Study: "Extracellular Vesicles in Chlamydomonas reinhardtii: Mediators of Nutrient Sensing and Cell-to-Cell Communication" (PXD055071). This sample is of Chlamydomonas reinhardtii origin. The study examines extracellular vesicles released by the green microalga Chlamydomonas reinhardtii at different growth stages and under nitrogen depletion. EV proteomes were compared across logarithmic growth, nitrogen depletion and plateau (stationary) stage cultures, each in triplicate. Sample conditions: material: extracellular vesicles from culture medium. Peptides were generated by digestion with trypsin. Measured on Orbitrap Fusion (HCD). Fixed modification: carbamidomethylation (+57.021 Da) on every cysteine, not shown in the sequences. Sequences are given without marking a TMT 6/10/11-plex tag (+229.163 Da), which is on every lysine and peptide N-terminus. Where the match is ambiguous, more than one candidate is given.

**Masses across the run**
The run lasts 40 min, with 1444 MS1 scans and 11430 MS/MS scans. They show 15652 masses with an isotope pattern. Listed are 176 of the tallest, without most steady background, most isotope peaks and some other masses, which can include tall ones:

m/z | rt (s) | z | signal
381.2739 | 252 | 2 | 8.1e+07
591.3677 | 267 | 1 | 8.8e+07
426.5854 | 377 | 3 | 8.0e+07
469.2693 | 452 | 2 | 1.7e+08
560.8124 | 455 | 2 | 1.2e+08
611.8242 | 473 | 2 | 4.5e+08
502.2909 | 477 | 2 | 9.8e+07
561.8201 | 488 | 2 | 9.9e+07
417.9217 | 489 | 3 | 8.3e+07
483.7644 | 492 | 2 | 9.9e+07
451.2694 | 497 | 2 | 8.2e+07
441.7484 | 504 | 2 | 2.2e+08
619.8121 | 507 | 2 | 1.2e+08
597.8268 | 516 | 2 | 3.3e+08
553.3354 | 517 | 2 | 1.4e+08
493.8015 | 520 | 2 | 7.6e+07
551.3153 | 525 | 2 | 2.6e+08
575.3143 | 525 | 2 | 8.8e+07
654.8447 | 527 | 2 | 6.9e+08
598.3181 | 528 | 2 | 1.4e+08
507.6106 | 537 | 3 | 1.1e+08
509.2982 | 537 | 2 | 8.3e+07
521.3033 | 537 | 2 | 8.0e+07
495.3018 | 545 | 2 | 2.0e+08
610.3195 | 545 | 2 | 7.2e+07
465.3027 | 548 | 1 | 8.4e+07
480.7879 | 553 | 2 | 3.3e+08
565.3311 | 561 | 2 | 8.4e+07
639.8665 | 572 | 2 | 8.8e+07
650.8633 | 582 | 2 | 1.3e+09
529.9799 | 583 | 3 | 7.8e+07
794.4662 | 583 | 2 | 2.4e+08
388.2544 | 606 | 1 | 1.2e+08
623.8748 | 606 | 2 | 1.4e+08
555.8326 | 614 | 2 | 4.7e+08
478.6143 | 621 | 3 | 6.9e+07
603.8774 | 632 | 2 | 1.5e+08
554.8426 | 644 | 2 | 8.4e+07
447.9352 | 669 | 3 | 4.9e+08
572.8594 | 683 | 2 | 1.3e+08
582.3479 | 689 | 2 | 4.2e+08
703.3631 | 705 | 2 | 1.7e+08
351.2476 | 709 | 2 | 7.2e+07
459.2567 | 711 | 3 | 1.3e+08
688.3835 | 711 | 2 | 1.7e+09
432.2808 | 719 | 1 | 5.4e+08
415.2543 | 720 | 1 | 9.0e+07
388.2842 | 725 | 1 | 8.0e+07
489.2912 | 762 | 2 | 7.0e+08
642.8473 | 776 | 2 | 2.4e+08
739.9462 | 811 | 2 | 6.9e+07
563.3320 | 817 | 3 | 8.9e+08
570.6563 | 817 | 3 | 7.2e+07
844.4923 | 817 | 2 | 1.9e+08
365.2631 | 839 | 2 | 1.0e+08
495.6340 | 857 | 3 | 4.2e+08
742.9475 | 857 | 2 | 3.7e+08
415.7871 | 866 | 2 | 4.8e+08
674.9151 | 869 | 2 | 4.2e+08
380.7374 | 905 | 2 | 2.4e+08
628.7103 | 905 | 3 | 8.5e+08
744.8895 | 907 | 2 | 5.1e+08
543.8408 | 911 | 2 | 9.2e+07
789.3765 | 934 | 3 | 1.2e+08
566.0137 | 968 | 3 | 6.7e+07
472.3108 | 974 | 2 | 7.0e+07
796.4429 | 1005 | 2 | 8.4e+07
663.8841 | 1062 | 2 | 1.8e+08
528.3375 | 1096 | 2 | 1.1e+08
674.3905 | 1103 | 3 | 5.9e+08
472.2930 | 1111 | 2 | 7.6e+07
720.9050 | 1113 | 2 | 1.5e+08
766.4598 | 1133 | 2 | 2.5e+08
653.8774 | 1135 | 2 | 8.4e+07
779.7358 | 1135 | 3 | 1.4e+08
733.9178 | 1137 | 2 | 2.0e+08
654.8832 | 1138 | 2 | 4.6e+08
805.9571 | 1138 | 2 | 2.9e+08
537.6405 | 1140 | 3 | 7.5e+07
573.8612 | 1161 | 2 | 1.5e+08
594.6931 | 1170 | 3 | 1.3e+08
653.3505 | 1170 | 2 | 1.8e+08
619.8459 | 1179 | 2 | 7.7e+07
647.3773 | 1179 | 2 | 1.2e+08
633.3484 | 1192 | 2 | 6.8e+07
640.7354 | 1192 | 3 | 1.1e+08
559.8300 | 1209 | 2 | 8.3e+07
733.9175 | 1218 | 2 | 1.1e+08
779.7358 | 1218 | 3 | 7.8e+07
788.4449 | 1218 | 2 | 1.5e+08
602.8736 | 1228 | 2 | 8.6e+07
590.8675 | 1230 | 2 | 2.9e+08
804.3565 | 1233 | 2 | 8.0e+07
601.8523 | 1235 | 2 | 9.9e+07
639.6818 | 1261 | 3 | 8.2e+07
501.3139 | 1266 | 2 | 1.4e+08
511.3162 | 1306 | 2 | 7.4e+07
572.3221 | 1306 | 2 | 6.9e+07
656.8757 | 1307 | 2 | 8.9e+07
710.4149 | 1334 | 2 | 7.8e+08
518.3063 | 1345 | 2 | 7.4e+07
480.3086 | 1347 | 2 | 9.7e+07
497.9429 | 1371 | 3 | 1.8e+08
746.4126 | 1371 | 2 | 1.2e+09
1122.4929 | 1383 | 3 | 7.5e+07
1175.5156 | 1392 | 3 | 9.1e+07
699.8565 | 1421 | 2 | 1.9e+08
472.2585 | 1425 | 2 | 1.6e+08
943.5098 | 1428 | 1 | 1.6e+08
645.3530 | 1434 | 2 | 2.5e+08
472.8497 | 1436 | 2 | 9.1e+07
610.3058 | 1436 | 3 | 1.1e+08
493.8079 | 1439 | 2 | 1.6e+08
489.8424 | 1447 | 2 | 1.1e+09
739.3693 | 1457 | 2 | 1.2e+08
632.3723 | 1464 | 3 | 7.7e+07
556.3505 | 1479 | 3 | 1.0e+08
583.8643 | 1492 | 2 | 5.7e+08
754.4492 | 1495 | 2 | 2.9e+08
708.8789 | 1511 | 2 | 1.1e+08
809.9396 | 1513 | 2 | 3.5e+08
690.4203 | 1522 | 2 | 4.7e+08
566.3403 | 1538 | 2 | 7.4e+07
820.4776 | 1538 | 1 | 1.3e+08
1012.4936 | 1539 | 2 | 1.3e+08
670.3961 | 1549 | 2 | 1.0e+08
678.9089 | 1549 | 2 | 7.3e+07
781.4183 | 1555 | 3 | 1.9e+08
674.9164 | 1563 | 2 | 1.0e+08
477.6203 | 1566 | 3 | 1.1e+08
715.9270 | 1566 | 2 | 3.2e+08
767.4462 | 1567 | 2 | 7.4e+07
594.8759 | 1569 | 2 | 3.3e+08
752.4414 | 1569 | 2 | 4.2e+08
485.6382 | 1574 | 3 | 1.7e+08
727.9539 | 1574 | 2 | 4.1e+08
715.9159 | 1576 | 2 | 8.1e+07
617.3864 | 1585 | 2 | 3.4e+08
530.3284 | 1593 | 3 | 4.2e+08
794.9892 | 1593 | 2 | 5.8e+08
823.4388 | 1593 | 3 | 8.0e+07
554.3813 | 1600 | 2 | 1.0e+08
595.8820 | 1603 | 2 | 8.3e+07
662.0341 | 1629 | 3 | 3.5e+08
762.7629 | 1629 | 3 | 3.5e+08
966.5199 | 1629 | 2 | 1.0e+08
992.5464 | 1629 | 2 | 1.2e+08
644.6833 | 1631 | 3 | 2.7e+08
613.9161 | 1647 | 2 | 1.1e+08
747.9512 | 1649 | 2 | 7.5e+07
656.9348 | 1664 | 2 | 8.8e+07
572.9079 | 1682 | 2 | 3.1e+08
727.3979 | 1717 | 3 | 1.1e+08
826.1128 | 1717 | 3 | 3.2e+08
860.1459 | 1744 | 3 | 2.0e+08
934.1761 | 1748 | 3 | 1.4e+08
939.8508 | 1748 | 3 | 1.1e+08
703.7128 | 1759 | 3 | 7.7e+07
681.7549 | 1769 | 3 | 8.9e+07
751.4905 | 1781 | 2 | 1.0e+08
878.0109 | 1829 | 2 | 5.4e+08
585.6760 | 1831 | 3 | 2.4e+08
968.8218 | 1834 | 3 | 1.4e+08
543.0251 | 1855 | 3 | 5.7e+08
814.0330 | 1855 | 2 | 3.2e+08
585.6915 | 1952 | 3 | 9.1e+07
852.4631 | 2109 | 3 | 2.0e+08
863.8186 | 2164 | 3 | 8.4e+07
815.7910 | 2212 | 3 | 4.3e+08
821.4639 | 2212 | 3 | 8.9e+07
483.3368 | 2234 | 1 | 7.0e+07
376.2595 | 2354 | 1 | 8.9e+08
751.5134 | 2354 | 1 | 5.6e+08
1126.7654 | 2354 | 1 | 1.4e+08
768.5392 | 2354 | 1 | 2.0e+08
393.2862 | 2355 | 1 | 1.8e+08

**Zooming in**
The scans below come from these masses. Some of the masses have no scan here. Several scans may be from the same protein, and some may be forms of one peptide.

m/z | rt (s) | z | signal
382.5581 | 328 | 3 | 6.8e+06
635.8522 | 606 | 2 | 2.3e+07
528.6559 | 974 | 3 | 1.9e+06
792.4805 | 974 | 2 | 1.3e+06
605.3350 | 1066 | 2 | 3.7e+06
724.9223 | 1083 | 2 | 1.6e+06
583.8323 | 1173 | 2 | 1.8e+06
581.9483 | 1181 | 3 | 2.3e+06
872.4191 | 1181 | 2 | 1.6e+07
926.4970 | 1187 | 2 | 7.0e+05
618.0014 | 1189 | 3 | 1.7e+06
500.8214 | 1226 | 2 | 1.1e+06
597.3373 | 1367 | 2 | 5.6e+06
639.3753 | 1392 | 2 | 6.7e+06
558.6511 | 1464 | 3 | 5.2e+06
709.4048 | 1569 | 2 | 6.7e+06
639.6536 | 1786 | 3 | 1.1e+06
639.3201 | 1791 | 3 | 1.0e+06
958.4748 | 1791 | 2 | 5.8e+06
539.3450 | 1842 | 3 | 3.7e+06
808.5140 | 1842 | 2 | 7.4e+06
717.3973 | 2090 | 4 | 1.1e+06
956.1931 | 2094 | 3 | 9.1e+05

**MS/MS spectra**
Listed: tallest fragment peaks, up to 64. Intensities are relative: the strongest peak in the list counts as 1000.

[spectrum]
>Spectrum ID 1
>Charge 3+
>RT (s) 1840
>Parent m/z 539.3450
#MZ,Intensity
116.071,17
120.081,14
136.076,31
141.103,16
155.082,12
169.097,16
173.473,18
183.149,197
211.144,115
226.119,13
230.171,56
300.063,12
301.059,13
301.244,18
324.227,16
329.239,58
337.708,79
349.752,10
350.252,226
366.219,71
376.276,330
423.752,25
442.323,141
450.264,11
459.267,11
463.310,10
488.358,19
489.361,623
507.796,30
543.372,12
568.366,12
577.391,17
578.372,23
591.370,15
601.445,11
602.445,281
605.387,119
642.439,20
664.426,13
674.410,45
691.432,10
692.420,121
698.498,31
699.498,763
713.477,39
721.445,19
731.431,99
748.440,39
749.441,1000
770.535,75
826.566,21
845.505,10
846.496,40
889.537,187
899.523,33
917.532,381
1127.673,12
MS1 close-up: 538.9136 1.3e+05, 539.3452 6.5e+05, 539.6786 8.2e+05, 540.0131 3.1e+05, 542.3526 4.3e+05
Candidate sequences:
* VLYSGPAPLLK | 99%
Identified fragments:
immonium Y 136.076
internal PA-CO 141.103
internal GP 155.082
internal PA 169.097
internal PL-CO 183.149
internal PL 211.144
internal GPA 226.119
tag ion 230.171
a1 301.244
internal PLL 324.227
b1 329.239
y4^2 350.252
y1 376.276
b2 442.323
y2 489.361
a3 577.391
y3 602.445
b3 605.387
a4 664.426
b4-H2O 674.410
b4 692.420
y4 699.498
a5 721.445
b5-H2O 731.431
b5 749.441
y5 770.535
b6 846.496
a7 889.537
b7-H2O 899.523
b7 917.532
b9 1127.673

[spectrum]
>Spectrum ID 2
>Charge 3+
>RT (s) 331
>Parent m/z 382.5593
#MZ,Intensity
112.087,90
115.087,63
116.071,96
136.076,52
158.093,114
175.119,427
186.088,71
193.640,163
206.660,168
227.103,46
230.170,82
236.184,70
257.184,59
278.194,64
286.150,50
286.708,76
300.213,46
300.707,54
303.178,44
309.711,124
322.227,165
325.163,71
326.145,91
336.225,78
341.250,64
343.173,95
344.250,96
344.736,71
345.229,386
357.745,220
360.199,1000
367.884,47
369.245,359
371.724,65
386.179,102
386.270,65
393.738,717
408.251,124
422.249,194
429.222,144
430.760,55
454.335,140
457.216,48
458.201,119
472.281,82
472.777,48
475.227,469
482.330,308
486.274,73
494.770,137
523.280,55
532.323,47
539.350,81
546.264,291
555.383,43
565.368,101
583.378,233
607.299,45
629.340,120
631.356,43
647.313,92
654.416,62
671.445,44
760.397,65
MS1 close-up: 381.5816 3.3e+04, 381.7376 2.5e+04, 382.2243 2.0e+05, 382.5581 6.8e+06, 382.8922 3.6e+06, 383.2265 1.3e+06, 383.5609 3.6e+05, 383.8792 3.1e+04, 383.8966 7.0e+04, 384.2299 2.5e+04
Candidate sequences:
* RLTAN(deam)GQR | 99%
Identified fragments:
immonium R-NH3 112.087
y1-NH3 158.093
y1 175.119
internal GQ 186.088
b1^2 193.640
tag ion 230.170
y2-NH3 286.150
b3^2 300.707
y2 303.178
b4^2 336.225
y3-NH3 343.173
y3 360.199
b1 386.270
b5^2 393.738
b6^2 422.249
y4-H2O 457.216
y4-NH3 458.201
y4 475.227
b2-NH3 482.330
b7^2 486.274
y5 546.264
b3-NH3 583.378
y6 647.313
b4-NH3 654.416
b4 671.445
y7 760.397

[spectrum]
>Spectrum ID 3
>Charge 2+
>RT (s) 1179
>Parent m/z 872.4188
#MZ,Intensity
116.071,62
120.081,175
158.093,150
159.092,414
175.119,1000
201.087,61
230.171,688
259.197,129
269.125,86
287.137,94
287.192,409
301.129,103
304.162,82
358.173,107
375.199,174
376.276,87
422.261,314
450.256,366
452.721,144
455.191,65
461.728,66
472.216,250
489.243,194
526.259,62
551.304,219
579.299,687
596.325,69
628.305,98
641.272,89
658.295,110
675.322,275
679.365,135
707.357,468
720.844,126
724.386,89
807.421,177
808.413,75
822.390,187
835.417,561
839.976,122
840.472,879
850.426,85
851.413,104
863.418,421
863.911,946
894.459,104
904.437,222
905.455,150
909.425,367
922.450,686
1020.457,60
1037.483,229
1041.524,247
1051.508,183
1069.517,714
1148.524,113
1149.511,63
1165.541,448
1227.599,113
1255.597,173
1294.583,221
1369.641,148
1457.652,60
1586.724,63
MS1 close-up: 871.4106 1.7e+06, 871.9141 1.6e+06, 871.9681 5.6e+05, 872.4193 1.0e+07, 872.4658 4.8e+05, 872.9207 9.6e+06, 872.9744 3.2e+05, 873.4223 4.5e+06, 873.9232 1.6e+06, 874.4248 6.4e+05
Candidate sequences:
* GYEQQSFWNAER | 99%
Identified fragments:
immonium F 120.081
y1-NH3 158.093
immonium W 159.092
y1 175.119
internal AE 201.087
tag ion 230.171
a1 259.197
y2-NH3 287.137
b1 287.192
internal WN 301.129
y2 304.162
y3-NH3 358.173
y3 375.199
a2 422.261
b2 450.256
y4-NH3 472.216
y4 489.243
a3 551.304
b3 579.299
y5-NH3 658.295
y5 675.322
a4 679.365
b4 707.357
a5 807.421
y6 822.390
b5 835.417
p-H2O^2 863.418
p-NH3^2 863.911
a6 894.459
b6-H2O 904.437
y7 909.425
b6 922.450
y8-NH3 1020.457
y8 1037.483
a7 1041.524
b7-H2O 1051.508
b7 1069.517
y9-NH3 1148.524
y9 1165.541
a8 1227.599
b8 1255.597
y10 1294.583
b9 1369.641
y11 1457.652

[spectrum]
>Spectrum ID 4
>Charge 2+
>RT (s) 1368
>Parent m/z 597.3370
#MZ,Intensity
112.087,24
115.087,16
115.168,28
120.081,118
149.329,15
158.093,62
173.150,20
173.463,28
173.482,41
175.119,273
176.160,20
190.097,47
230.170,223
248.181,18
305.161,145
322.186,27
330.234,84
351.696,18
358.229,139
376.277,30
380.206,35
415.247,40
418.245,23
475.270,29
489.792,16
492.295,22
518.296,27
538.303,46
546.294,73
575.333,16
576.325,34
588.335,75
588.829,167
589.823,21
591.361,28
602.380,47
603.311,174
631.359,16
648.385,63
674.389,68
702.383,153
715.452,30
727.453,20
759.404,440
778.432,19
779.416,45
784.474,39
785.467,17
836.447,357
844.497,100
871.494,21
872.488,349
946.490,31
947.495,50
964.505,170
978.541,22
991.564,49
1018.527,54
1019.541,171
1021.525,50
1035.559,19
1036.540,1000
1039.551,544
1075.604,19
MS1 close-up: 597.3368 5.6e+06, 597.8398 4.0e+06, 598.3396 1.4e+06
Candidate sequences:
* QGMGVGLFR | 99%
Identified fragments:
immonium R-NH3 112.087
immonium F 120.081
y1-NH3 158.093
y1 175.119
tag ion 230.170
y2-NH3 305.161
y2 322.186
a1 330.234
b1 358.229
b2 415.247
y3-NH3 418.245
y4-NH3 475.270
y4 492.295
a3 518.296
b3 546.294
p-H2O^2 588.335
p-NH3^2 588.829
y5 591.361
b4 603.311
y6-NH3 631.359
y6 648.385
a5 674.389
b5 702.383
b6 759.404
y7 779.416
y8 836.447
a7 844.497
b7 872.488
a8 991.564
b8 1019.541

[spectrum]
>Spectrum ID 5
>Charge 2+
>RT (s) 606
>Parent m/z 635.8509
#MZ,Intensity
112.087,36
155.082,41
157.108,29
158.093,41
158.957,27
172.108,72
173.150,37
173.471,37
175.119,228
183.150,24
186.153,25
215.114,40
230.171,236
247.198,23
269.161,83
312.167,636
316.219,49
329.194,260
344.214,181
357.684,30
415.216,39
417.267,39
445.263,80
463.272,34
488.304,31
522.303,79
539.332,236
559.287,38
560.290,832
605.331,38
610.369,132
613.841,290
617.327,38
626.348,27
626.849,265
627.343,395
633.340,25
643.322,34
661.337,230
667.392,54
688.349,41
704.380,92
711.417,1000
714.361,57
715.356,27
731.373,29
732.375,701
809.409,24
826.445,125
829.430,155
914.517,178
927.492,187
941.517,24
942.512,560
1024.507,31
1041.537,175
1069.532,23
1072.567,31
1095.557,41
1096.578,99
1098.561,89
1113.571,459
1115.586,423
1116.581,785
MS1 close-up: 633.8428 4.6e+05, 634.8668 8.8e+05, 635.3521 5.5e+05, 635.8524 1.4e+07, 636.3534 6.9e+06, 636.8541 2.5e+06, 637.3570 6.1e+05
Candidate sequences: no peptide assigned

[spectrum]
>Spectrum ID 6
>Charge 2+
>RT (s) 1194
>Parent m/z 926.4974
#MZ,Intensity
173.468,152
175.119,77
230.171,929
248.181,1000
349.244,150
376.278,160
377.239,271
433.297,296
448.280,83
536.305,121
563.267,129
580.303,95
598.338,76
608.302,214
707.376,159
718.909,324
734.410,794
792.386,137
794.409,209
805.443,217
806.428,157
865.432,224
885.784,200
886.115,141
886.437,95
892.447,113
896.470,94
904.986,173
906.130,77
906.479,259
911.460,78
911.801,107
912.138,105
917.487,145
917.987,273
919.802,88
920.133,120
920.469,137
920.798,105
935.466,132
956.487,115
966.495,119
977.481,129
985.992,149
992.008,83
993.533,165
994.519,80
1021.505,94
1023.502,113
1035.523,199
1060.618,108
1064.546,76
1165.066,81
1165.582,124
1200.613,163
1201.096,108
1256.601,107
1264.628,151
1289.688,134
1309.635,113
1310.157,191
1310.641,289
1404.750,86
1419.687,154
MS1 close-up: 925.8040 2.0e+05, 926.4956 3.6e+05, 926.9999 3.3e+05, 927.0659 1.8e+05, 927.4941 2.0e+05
Candidate sequences:
* W(diox)DSAAGGSVVLDGK | 40%
Identified fragments:
tag ion 230.171
y1 376.278
y2 433.297
b2 563.267
b5 792.386
p-H2O^2 917.487
p-NH3^2 917.987
y9 1060.618
y13 1404.750
b12 1419.687

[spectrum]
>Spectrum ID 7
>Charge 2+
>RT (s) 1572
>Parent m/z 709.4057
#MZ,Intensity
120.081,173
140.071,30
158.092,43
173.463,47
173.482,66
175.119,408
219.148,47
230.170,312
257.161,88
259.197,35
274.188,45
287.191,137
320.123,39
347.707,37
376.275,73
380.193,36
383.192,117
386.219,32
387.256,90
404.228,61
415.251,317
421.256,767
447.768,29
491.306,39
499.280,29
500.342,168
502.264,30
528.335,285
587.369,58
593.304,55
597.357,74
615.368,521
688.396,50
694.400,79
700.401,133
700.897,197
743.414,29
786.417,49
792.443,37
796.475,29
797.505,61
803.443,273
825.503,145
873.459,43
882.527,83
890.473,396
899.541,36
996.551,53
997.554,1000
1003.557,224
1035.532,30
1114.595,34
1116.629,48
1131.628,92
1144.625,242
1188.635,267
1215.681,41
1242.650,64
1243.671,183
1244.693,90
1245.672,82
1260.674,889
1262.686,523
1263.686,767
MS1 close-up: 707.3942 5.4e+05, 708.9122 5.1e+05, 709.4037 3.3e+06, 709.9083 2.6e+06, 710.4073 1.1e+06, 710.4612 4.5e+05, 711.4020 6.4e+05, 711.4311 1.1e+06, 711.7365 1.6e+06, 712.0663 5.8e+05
Candidate sequences:
* GQISPLGDFVR | 99%
Identified fragments:
immonium F 120.081
y1-NH3 158.092
y1 175.119
tag ion 230.170
y2-NH3 257.161
a1 259.197
y2 274.188
b1 287.191
internal GDF 320.123
internal PLGD 383.192
a2 387.256
y3-NH3 404.228
b2 415.251
y3 421.256
a3 500.342
b3 528.335
a4 587.369
y5 593.304
b4-H2O 597.357
b4 615.368
p-H2O^2 700.401
p-NH3^2 700.897
y7-NH3 786.417
a6 797.505
y7 803.443
b6 825.503
b7 882.527
y8 890.473
b8 997.554
y9 1003.557
y10-NH3 1114.595
a9 1116.629
b9 1144.625

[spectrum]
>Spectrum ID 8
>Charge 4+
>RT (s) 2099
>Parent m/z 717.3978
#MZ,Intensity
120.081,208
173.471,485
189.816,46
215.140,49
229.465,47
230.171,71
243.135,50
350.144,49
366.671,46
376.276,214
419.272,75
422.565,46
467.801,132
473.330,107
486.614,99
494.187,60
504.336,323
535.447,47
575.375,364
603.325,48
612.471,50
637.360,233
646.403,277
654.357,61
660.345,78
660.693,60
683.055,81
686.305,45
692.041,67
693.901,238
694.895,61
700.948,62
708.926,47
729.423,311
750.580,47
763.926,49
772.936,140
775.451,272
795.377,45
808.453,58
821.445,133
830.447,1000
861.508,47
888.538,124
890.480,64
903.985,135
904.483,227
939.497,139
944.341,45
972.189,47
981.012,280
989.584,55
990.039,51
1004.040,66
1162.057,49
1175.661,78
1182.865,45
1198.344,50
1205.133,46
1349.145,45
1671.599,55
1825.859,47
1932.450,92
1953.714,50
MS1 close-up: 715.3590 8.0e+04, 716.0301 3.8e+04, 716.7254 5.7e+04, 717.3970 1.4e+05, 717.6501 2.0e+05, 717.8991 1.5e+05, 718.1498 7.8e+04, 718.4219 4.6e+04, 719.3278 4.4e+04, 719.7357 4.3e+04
Candidate sequences:
* KLEEAEDLASDFATLEAAQK | 99%
Identified fragments:
immonium F 120.081
internal TL 215.140
tag ion 230.171
internal LE 243.135
y1 376.276
y2 504.336
y3 575.375
b7^2 637.360
y4 646.403
b8^2 693.901
b9^2 729.423
b10-H2O^2 763.926
b10^2 772.936
y5 775.451
b11-H2O^2 821.445
b11^2 830.447
y6 888.538
b12^2 903.985
b12^2 M+1 904.483
b13^2 939.497
b14-H2O^2 981.012
y7 989.584
b14^2 990.039

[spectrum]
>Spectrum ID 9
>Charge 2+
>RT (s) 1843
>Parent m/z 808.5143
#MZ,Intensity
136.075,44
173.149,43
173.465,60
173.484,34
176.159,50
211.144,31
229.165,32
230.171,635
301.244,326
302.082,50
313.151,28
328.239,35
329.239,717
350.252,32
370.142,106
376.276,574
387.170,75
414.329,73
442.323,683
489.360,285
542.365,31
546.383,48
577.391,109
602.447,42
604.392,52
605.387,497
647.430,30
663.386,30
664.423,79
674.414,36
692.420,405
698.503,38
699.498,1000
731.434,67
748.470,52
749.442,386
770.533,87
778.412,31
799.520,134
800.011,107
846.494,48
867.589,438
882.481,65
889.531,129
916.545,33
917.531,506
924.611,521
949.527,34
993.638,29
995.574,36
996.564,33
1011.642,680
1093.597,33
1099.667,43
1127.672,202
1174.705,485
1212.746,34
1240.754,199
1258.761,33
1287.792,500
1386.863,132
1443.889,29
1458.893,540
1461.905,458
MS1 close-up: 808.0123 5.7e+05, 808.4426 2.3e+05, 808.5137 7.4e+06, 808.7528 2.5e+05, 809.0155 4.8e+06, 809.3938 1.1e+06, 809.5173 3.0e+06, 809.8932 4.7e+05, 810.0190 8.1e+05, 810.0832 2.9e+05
Same neutral mass as scan 1, at another charge and at about the same time. Recurring here: that scan's b6, b7, b9, y1, y2, y3, y4 and y5.
Candidate sequences:
* VLYSGPAPLLK | 99%
Identified fragments:
immonium Y 136.075
internal PL 211.144
tag ion 230.171
a1 301.244
internal SGPA 313.151
b1 329.239
y1 376.276
a2 414.329
b2 442.323
y2 489.360
a3 577.391
y3 602.447
b3 605.387
a4 664.423
b4-H2O 674.414
b4 692.420
y4 699.498
b5-H2O 731.434
b5 749.442
y5 770.533
b6 846.494
y6 867.589
a7 889.531
b7 917.531
y7 924.611
y8-H2O 993.638
y8 1011.642
a9 1099.667
b9 1127.672
y9 1174.705
b10 1240.754
y10 1287.792

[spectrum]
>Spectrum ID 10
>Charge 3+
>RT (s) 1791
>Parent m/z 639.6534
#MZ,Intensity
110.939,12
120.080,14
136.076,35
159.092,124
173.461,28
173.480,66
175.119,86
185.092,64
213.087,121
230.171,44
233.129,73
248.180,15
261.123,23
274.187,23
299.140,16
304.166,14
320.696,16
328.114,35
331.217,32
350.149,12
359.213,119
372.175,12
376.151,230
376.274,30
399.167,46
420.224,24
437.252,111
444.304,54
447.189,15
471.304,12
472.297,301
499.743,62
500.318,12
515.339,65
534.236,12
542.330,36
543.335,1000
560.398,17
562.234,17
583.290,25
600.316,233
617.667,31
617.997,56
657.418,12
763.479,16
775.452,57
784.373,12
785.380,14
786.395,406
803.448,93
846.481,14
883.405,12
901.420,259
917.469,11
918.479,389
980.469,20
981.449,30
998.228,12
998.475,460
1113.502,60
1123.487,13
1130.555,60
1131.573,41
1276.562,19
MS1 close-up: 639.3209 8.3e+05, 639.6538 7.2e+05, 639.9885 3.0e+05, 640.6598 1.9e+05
Candidate sequences:
* ELAPYDPDWYYVR via the M+1 peak | 99%
Identified fragments:
immonium Y 136.076
immonium W 159.092
y1 175.119
internal DP-CO 185.092
internal DP 213.087
tag ion 230.171
internal PY-CO 233.129
internal PY 261.123
y2 274.187
internal DPD 328.114
a1 331.217
internal WY 350.149
b1 359.213
internal PYD 376.151
internal PDW 399.167
y3-NH3 420.224
y3 437.252
a2 444.304
internal APYD 447.189
b2 472.297
y7^2 499.743
a3 515.339
b3 543.335
internal PDWY 562.234
y4-NH3 583.290
y4 600.316
a5 775.452
y5 786.395
b5 803.448
y6-H2O 883.405
y6 901.420
b6 918.479
y7-H2O 980.469
y7-NH3 981.449
y7 998.475
y8 1113.502
b8 1130.555
y9 1276.562

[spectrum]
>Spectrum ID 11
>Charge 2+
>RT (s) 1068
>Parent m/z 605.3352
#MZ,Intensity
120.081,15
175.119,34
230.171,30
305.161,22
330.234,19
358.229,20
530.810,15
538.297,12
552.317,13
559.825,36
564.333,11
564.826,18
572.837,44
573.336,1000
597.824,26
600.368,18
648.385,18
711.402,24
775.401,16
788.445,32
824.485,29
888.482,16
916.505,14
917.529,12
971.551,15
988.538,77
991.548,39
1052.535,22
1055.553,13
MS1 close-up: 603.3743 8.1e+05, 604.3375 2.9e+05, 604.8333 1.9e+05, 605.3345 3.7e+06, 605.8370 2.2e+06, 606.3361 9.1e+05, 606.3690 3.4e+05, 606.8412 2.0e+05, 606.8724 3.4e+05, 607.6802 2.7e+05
Relative to scan 4, this peptide measures about 16.00 Da heavier. Shared peaks include that scan's b1, y1 and y6. Shifted by that mass: that scan's b6 to 775.401, b7 to 888.482.
Candidate sequences:
* QGM(ox)GVGLFR | 90%
Identified fragments:
immonium F 120.081
y1 175.119
tag ion 230.171
y2-NH3 305.161
a1 330.234
b1 358.229
p-CH4SO^2 573.336
y6 648.385
b6-CH4SO 711.402
b6 775.401
y8-CH4SO 788.445
b7-CH4SO 824.485
b7 888.482
b8-CH4SO 971.551

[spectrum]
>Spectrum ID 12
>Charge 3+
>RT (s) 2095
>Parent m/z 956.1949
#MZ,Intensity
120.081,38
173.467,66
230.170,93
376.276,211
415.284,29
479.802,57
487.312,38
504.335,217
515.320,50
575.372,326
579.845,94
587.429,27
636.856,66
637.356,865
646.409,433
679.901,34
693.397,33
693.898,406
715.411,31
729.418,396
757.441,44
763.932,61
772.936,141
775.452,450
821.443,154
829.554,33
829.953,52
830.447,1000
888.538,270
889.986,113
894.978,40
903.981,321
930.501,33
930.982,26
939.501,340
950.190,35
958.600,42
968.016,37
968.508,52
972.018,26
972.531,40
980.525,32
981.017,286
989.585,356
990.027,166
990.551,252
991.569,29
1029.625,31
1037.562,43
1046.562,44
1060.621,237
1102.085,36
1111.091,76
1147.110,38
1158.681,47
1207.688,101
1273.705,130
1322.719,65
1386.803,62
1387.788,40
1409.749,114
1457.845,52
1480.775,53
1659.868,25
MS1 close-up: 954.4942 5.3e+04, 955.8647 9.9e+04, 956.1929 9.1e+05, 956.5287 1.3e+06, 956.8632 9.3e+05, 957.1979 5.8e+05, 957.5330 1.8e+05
The same neutral mass as scan 8, at another charge and at about the same time. Recurring here: scan 8's b14^2, y1, y2, y3, y4, y5, y6 and y7.
Candidate sequences:
* KLEEAEDLASDFATLEAAQK | 99%
Identified fragments:
immonium F 120.081
tag ion 230.170
y1 376.276
b3^2 415.284
b4^2 479.802
y2-NH3 487.312
y2 504.335
b5^2 515.320
y3 575.372
b6^2 579.845
b1 587.429
b7^2 637.356
y4 646.409
b8^2 693.898
b9^2 729.418
y5-H2O 757.441
b10-H2O^2 763.932
b10^2 772.936
y5 775.452
b11-H2O^2 821.443
b3 829.554
b11^2 830.447
y6 888.538
b12-H2O^2 894.978
b12^2 903.981
b13-H2O^2 930.501
b13-NH3^2 930.982
b13^2 939.501
p-H2O^3 950.190
b4 958.600
b14-H2O^2 981.017
y7 989.585
b14^2 990.027
b5 1029.625
b15-H2O^2 1037.562
b15^2 1046.562
y8 1060.621
b16-H2O^2 1102.085
b16^2 1111.091
b6 1158.681
y9 1207.688
b7 1273.705
y10 1322.719
b8 1386.803
y11 1409.749
y12 1480.775
b11 1659.868

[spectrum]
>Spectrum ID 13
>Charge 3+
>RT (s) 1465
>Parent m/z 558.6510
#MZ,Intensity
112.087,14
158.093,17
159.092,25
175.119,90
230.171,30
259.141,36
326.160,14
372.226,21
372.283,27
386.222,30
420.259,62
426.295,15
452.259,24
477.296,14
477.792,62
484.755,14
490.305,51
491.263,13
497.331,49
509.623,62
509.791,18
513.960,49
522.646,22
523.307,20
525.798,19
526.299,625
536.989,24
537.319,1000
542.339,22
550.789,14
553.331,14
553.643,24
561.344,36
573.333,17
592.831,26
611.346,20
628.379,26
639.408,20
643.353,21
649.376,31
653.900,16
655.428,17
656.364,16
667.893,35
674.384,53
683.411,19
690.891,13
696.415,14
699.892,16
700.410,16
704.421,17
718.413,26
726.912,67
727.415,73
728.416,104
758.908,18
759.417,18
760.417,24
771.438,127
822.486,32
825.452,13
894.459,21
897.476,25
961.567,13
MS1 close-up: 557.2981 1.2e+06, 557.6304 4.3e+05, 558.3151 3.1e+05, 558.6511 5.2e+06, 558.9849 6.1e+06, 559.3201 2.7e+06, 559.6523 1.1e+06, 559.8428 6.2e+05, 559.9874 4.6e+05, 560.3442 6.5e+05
Candidate sequences:
* M(ox)LAWRPN(deam)GILTR | 95%
Identified fragments:
immonium R-NH3 112.087
y1-NH3 158.093
immonium W 159.092
y1 175.119
tag ion 230.171
y2-NH3 259.141
y3-NH3 372.226
y7^2 386.222
b2-CH4SO 426.295
b5^2 452.259
b3-CH4SO 497.331
p-CH4SO^3 537.319
y10^2 592.831
b9^2 643.353
y11^2 649.376
y6 674.384
b4-CH4SO 683.411
b10-H2O^2 690.891
b10^2 699.892
y7 771.438

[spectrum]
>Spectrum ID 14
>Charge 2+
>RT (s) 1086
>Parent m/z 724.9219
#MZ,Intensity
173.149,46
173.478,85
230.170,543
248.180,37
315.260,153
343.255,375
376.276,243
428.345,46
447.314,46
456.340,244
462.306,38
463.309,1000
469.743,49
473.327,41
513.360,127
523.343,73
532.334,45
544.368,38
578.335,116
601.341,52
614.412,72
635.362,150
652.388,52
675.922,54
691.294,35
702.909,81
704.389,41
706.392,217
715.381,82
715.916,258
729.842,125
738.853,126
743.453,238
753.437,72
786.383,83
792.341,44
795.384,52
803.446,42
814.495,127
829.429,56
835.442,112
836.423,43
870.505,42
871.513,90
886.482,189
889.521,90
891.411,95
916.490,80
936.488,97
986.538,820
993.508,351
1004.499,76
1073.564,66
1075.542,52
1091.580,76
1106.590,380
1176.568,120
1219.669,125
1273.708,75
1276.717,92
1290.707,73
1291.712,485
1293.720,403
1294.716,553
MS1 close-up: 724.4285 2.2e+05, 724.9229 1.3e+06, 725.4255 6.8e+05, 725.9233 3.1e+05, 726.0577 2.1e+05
Candidate sequences:
* LLGTEAGN(deam)SK | 99%
Identified fragments:
tag ion 230.170
a1 315.260
b1 343.255
y1 376.276
a2 428.345
b2 456.340
y2 463.309
b3 513.360
y3 578.335
b4 614.412
y4 635.362
y5 706.392
p-H2O^2 715.916
b5 743.453
b6 814.495
y6 835.442
b7 871.513
y7 936.488
b8 986.538
y8 993.508
b9 1073.564
y9 1106.590

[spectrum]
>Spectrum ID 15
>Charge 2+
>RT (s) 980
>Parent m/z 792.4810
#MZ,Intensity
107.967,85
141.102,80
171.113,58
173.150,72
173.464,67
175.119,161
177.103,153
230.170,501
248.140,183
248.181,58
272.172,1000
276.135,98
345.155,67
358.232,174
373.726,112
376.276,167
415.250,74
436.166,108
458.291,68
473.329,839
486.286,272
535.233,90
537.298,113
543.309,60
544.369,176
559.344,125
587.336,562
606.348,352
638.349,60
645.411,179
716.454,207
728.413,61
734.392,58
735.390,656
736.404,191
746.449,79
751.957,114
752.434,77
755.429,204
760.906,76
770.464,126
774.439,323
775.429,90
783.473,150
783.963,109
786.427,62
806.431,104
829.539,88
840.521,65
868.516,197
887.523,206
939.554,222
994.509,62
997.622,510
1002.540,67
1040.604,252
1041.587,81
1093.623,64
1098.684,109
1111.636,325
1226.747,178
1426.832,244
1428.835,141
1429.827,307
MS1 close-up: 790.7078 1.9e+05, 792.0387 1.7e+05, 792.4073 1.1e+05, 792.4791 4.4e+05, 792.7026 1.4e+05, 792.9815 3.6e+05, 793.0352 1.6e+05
Candidate sequences:
* QGATPALATAPK | 99%
Identified fragments:
tag ion 230.170
b1 358.232
y1 376.276
b2 415.250
a3 458.291
y2 473.329
b3 486.286
y3 544.369
a4 559.344
b4 587.336
y4 645.411
y5 716.454
b6 755.429
p-H2O^2 783.473
p-NH3^2 783.963
y6 829.539
a7 840.521
b7 868.516
b8 939.554
y8 997.622
b9 1040.604
b10-H2O 1093.623
y9 1098.684
b10 1111.636
y11 1226.747

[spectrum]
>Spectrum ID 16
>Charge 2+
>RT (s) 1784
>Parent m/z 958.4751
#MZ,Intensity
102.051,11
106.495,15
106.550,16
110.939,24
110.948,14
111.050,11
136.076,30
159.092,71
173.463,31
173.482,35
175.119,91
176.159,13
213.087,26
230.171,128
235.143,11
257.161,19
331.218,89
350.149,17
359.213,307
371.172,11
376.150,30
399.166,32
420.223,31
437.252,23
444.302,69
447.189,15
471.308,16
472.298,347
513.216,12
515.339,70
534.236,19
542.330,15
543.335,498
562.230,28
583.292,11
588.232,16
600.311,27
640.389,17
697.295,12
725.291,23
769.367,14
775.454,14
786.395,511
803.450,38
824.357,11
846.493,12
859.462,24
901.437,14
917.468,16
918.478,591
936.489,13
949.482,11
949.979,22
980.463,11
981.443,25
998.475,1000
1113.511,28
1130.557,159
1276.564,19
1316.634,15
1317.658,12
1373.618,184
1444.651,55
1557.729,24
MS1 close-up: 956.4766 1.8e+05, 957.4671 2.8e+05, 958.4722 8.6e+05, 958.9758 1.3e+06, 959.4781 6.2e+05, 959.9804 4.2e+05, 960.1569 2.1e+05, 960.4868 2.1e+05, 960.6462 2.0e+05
Candidate sequences:
* ELAPYDPDWYYVR | 99%
Identified fragments:
immonium Y 136.076
immonium W 159.092
y1 175.119
internal DP 213.087
tag ion 230.171
y2-NH3 257.161
a1 331.218
internal WY 350.149
b1 359.213
internal PYD 376.150
internal PDW 399.166
y3-NH3 420.223
y3 437.252
a2 444.302
internal APYD 447.189
b2 472.298
internal WYY 513.216
a3 515.339
b3 543.335
internal PDWY 562.230
y4-NH3 583.292
internal PYDPD 588.232
y4 600.311
b4 640.389
internal PDWYY 725.291
y5-NH3 769.367
a5 775.454
y5 786.395
b5 803.450
internal PDWYYV 824.357
b6 918.478
y7-H2O 980.463
y7-NH3 981.443
y7 998.475
y8 1113.511
b8 1130.557
y9 1276.564
b9 1316.634
y10 1373.618
y11 1444.651
y12 1557.729

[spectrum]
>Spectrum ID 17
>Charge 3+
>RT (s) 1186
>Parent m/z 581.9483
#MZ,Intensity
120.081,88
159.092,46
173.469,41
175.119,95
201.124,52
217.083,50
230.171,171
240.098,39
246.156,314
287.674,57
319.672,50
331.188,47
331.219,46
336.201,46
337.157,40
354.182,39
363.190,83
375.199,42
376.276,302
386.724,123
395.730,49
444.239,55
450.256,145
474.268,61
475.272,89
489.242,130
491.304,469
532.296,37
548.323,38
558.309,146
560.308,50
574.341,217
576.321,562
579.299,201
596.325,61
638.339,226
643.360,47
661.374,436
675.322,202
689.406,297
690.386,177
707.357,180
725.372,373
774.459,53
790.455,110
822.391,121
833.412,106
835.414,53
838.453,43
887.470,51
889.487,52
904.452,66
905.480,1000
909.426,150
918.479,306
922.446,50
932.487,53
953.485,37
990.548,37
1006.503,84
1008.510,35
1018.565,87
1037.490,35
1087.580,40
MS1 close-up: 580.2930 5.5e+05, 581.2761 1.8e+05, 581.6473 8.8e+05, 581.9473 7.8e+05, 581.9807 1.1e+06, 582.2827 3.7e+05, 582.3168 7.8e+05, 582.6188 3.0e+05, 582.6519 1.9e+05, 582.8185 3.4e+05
Same neutral mass as scan 3, in a different charge state and at about the same time. Recurring here: scan 3's b6, y1, y3, y4, y5, y6, y7 and y8.
Candidate sequences:
* GYEQQSFWNAER | 98%
Identified fragments:
immonium F 120.081
immonium W 159.092
y1 175.119
tag ion 230.171
y3 375.199
b2 450.256
y4 489.242
b3 579.299
y5 675.322
b4 707.357
y6 822.391
b5 835.414
y7 909.426
b6 922.446
y8 1037.490
Probable co-eluting peptide: SGTTLTDLSM(ox)DK/3 at m/z 581.65, with y1 376.276, b3 475.272, y2 491.304, b4 576.321, y3 638.339, b5 689.406, y4 725.372, b6 790.455, y5 838.453, b7 905.480, y6 953.485, b8 1018.565

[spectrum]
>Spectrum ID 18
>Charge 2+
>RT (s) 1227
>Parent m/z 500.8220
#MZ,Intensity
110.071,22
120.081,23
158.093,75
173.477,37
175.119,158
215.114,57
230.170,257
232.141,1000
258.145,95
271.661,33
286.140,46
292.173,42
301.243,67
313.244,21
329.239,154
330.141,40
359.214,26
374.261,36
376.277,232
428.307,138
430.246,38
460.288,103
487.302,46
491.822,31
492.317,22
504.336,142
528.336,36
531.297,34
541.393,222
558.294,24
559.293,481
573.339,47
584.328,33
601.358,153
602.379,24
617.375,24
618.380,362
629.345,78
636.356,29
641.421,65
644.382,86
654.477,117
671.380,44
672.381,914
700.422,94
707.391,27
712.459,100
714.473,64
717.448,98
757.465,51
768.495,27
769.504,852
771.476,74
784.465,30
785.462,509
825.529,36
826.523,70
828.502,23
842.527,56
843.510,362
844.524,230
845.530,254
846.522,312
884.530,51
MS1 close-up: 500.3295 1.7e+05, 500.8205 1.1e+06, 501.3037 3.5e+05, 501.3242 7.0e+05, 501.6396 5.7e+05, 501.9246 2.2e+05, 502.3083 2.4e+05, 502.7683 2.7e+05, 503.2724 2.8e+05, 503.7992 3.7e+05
Candidate sequences:
* VVLLDGR | 95%
Identified fragments:
y1-NH3 158.093
y1 175.119
y2-NH3 215.114
tag ion 230.170
y2 232.141
internal LDG 286.140
a1 301.243
b1 329.239
y3-NH3 330.141
b2 428.307
b3 541.393
y5 573.339
b4 654.477
b5 769.504
b6 826.523

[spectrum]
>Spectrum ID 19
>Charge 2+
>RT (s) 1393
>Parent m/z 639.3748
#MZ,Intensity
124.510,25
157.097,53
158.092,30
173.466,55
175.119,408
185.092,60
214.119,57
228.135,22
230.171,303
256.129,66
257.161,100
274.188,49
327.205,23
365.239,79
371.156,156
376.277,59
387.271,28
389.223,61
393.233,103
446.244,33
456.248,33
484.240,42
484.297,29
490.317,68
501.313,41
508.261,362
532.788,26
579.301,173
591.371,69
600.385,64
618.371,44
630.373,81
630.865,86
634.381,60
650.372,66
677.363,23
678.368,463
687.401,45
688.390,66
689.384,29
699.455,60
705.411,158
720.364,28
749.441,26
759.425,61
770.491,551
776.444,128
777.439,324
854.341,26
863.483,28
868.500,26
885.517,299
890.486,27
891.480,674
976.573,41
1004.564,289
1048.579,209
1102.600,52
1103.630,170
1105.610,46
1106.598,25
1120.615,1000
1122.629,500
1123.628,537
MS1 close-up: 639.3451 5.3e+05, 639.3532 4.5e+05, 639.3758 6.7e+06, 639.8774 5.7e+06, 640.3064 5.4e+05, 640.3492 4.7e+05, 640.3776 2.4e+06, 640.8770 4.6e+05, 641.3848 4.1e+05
Candidate sequences:
* YDAVVNIVR | 99%
Identified fragments:
y1-NH3 158.092
y1 175.119
internal VN 214.119
internal NI 228.135
tag ion 230.171
y2-NH3 257.161
y2 274.188
internal VNI 327.205
a1 365.239
y3 387.271
b1 393.233
y4 501.313
b2 508.261
b3 579.301
y5 600.385
p-H2O^2 630.373
p-NH3^2 630.865
a4 650.372
b4 678.368
y6 699.455
a5 749.441
b5-H2O 759.425
y7 770.491
b5 777.439
a6 863.483
y8 885.517
b6 891.480
a7 976.573
b7 1004.564
b8 1103.630

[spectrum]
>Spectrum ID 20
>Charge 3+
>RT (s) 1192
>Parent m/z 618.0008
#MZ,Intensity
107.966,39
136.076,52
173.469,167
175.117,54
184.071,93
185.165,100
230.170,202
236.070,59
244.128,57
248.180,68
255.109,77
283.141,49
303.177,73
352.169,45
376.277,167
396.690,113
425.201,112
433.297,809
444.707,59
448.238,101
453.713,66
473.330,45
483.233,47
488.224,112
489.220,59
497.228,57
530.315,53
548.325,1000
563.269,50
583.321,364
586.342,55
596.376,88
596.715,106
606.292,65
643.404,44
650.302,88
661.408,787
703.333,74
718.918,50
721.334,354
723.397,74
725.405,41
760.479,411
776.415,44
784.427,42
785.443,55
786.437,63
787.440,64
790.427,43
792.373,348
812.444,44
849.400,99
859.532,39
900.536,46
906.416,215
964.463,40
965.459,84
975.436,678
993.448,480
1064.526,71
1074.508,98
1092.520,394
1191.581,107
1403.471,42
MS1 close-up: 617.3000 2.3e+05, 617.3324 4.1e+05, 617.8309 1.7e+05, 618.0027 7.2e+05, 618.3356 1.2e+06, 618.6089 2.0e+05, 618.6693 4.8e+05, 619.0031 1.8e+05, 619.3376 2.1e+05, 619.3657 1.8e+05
Candidate sequences:
* W(diox)DSAAGGSVVLDGK | 90%
Identified fragments:
tag ion 230.170
internal GSV 244.128
y1 376.277
y2 433.297
b1 448.238
y3-H2O 530.315
y3 548.325
b2 563.269
y4-H2O 643.404
b3 650.302
y4 661.408
b4-H2O 703.333
b4 721.334
y5 760.479
b5 792.373
b6 849.400
y6 859.532
b7 906.416
a8 965.459
b8-H2O 975.436
b8 993.448
a9 1064.526
b9-H2O 1074.508
b9 1092.520
b10 1191.581

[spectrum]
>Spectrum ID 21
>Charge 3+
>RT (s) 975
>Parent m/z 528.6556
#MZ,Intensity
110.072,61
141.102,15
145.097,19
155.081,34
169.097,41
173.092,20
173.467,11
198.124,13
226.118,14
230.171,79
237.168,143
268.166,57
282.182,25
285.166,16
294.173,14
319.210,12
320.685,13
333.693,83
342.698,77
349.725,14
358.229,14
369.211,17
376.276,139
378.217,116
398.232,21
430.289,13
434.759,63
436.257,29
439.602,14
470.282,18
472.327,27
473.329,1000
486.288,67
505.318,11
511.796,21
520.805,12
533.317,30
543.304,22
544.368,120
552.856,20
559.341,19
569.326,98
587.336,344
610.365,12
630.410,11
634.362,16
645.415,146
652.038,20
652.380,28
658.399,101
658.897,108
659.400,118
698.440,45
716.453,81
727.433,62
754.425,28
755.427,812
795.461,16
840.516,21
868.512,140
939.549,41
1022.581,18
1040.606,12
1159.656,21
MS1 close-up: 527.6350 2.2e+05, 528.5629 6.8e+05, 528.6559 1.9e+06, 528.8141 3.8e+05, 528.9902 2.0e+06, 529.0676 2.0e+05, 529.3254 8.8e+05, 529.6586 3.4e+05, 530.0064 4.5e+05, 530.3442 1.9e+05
Same neutral mass as scan 15, in a different charge state and at about the same time. Recurring here: that scan's b6, b7, b8, y1, y2, y3, y4 and y5.
Candidate sequences:
* QGATPALATAPK | 99%
Identified fragments:
internal PA-CO 141.102
internal AT-CO 145.097
internal AT-H2O 155.081
internal PA 169.097
internal AT 173.092
tag ion 230.171
y2^2 237.168
internal PAL 282.182
y5-H2O^2 349.725
b1 358.229
y1 376.276
y2 473.329
b3 486.288
y3 544.368
a4 559.341
b4-H2O 569.326
b4 587.336
y4 645.415
y5-H2O 698.440
y5 716.453
a6 727.433
b6 755.427
a7 840.516
b7 868.512
b8 939.549
b9-H2O 1022.581

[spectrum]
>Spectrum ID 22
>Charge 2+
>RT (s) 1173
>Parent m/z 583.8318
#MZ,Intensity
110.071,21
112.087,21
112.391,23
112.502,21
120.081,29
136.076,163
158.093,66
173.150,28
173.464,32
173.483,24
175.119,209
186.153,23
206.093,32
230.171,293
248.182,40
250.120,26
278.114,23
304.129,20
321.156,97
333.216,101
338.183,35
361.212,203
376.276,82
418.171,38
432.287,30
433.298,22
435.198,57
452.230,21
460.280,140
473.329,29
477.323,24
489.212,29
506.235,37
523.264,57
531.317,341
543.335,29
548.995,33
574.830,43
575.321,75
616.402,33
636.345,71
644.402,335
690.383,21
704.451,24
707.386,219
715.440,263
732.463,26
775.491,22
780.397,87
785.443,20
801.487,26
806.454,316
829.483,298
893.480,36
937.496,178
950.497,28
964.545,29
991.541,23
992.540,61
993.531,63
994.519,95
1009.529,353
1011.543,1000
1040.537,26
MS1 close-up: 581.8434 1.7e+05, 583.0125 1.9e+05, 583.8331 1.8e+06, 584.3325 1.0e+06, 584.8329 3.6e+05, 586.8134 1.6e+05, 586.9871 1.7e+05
Candidate sequences:
* MVAIANYR | 99%
Identified fragments:
immonium R-NH3 112.087
immonium Y 136.076
y1-NH3 158.093
y1 175.119
tag ion 230.171
internal NY-CO 250.120
internal NY 278.114
y2-NH3 321.156
a1 333.216
y2 338.183
b1 361.212
a2 432.287
y3-NH3 435.198
y3 452.230
b2 460.280
y4-NH3 506.235
y4 523.264
b3 531.317
p-H2O^2 574.830
p-NH3^2 575.321
y5 636.345
b4 644.402
y6 707.386
b5 715.440
a6 801.487
y7 806.454
b6 829.483
a7 964.545
b7 992.540

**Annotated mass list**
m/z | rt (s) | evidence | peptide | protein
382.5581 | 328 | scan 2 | RLTAN(deam)GQR | Small ribosomal subunit protein eS19 (A8I403)
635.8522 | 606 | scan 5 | no label | -
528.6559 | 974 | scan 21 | QGATPALATAPK | Nop domain-containing protein (A0A2K3DAI9)
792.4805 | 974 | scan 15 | QGATPALATAPK | Nop domain-containing protein (A0A2K3DAI9)
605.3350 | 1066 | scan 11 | QGM(ox)GVGLFR | Small ribosomal subunit protein eS19 (A8I403)
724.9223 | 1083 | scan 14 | LLGTEAGN(deam)SK | Nop domain-containing protein (A0A2K3DAI9)
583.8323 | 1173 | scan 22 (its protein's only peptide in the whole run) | MVAIANYR | Peptidase M43 pregnancy-associated plasma-A domain-containing protein (A0A2K3DE90) (rests on one peptide)
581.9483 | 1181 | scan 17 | GYEQQSFWNAER | Uncharacterized protein (A0A2K3CXM6)
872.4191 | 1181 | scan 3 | GYEQQSFWNAER | Uncharacterized protein (A0A2K3CXM6)
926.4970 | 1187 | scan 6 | W(diox)DSAAGGSVVLDGK (only a guess) | Uncharacterized protein (A0A2K3CXM6), if the peptide is right
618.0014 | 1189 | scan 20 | W(diox)DSAAGGSVVLDGK | Uncharacterized protein (A0A2K3CXM6)
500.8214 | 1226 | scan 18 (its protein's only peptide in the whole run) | VVLLDGR | CHLREDRAFT_24358 (rests on one peptide)
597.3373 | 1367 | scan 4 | QGMGVGLFR | Small ribosomal subunit protein eS19 (A8I403)
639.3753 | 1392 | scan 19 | YDAVVNIVR | Coatomer subunit alpha (A0A2K3CZA0)
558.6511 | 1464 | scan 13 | M(ox)LAWRPN(deam)GILTR | Uncharacterized protein (A0A2K3CXM6)
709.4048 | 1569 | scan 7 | GQISPLGDFVR | Coatomer subunit alpha (A0A2K3CZA0)
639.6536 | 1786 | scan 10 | ELAPYDPDWYYVR via the M+1 peak | Small ribosomal subunit protein eS19 (A8I403)
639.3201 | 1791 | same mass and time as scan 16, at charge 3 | ELAPYDPDWYYVR | Small ribosomal subunit protein eS19 (A8I403)
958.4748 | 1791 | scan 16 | ELAPYDPDWYYVR | Small ribosomal subunit protein eS19 (A8I403)
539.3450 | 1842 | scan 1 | VLYSGPAPLLK | a variant or close relative of Uncharacterized protein (A0A2K3CXM6)
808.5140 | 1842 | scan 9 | VLYSGPAPLLK | a variant or close relative of Uncharacterized protein (A0A2K3CXM6)
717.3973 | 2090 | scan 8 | KLEEAEDLASDFATLEAAQK | Nop domain-containing protein (A0A2K3DAI9)
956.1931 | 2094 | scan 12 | KLEEAEDLASDFATLEAAQK | Nop domain-containing protein (A0A2K3DAI9)

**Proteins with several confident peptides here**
- Scans 1, 3, 9, 13, 17 and 20: 4 peptides of Uncharacterized protein (CHLRE_14g616700v5, A0A2K3CXM6) or of its close relatives. Scan 6 may belong here too.
- Scans 2, 4, 10, 11 and 16: 3 peptides of Small ribosomal subunit protein eS19 (CHLRE_02g106600v5, A8I403). These scans cover residues 47-59, 71-79 and 126-133 of its 150 residues.
- Scans 7 and 19: 2 peptides of Coatomer subunit alpha (CHLRE_13g565850v5, A0A2K3CZA0). These scans cover residues 611-619 and 1218-1228 of its 1245 residues.
- Scans 8, 12, 14, 15 and 21: 3 peptides of Nop domain-containing protein (CHLRE_10g441400v5, A0A2K3DAI9). These scans cover residues 21-40, 401-410 and 423-434 of its 508 residues.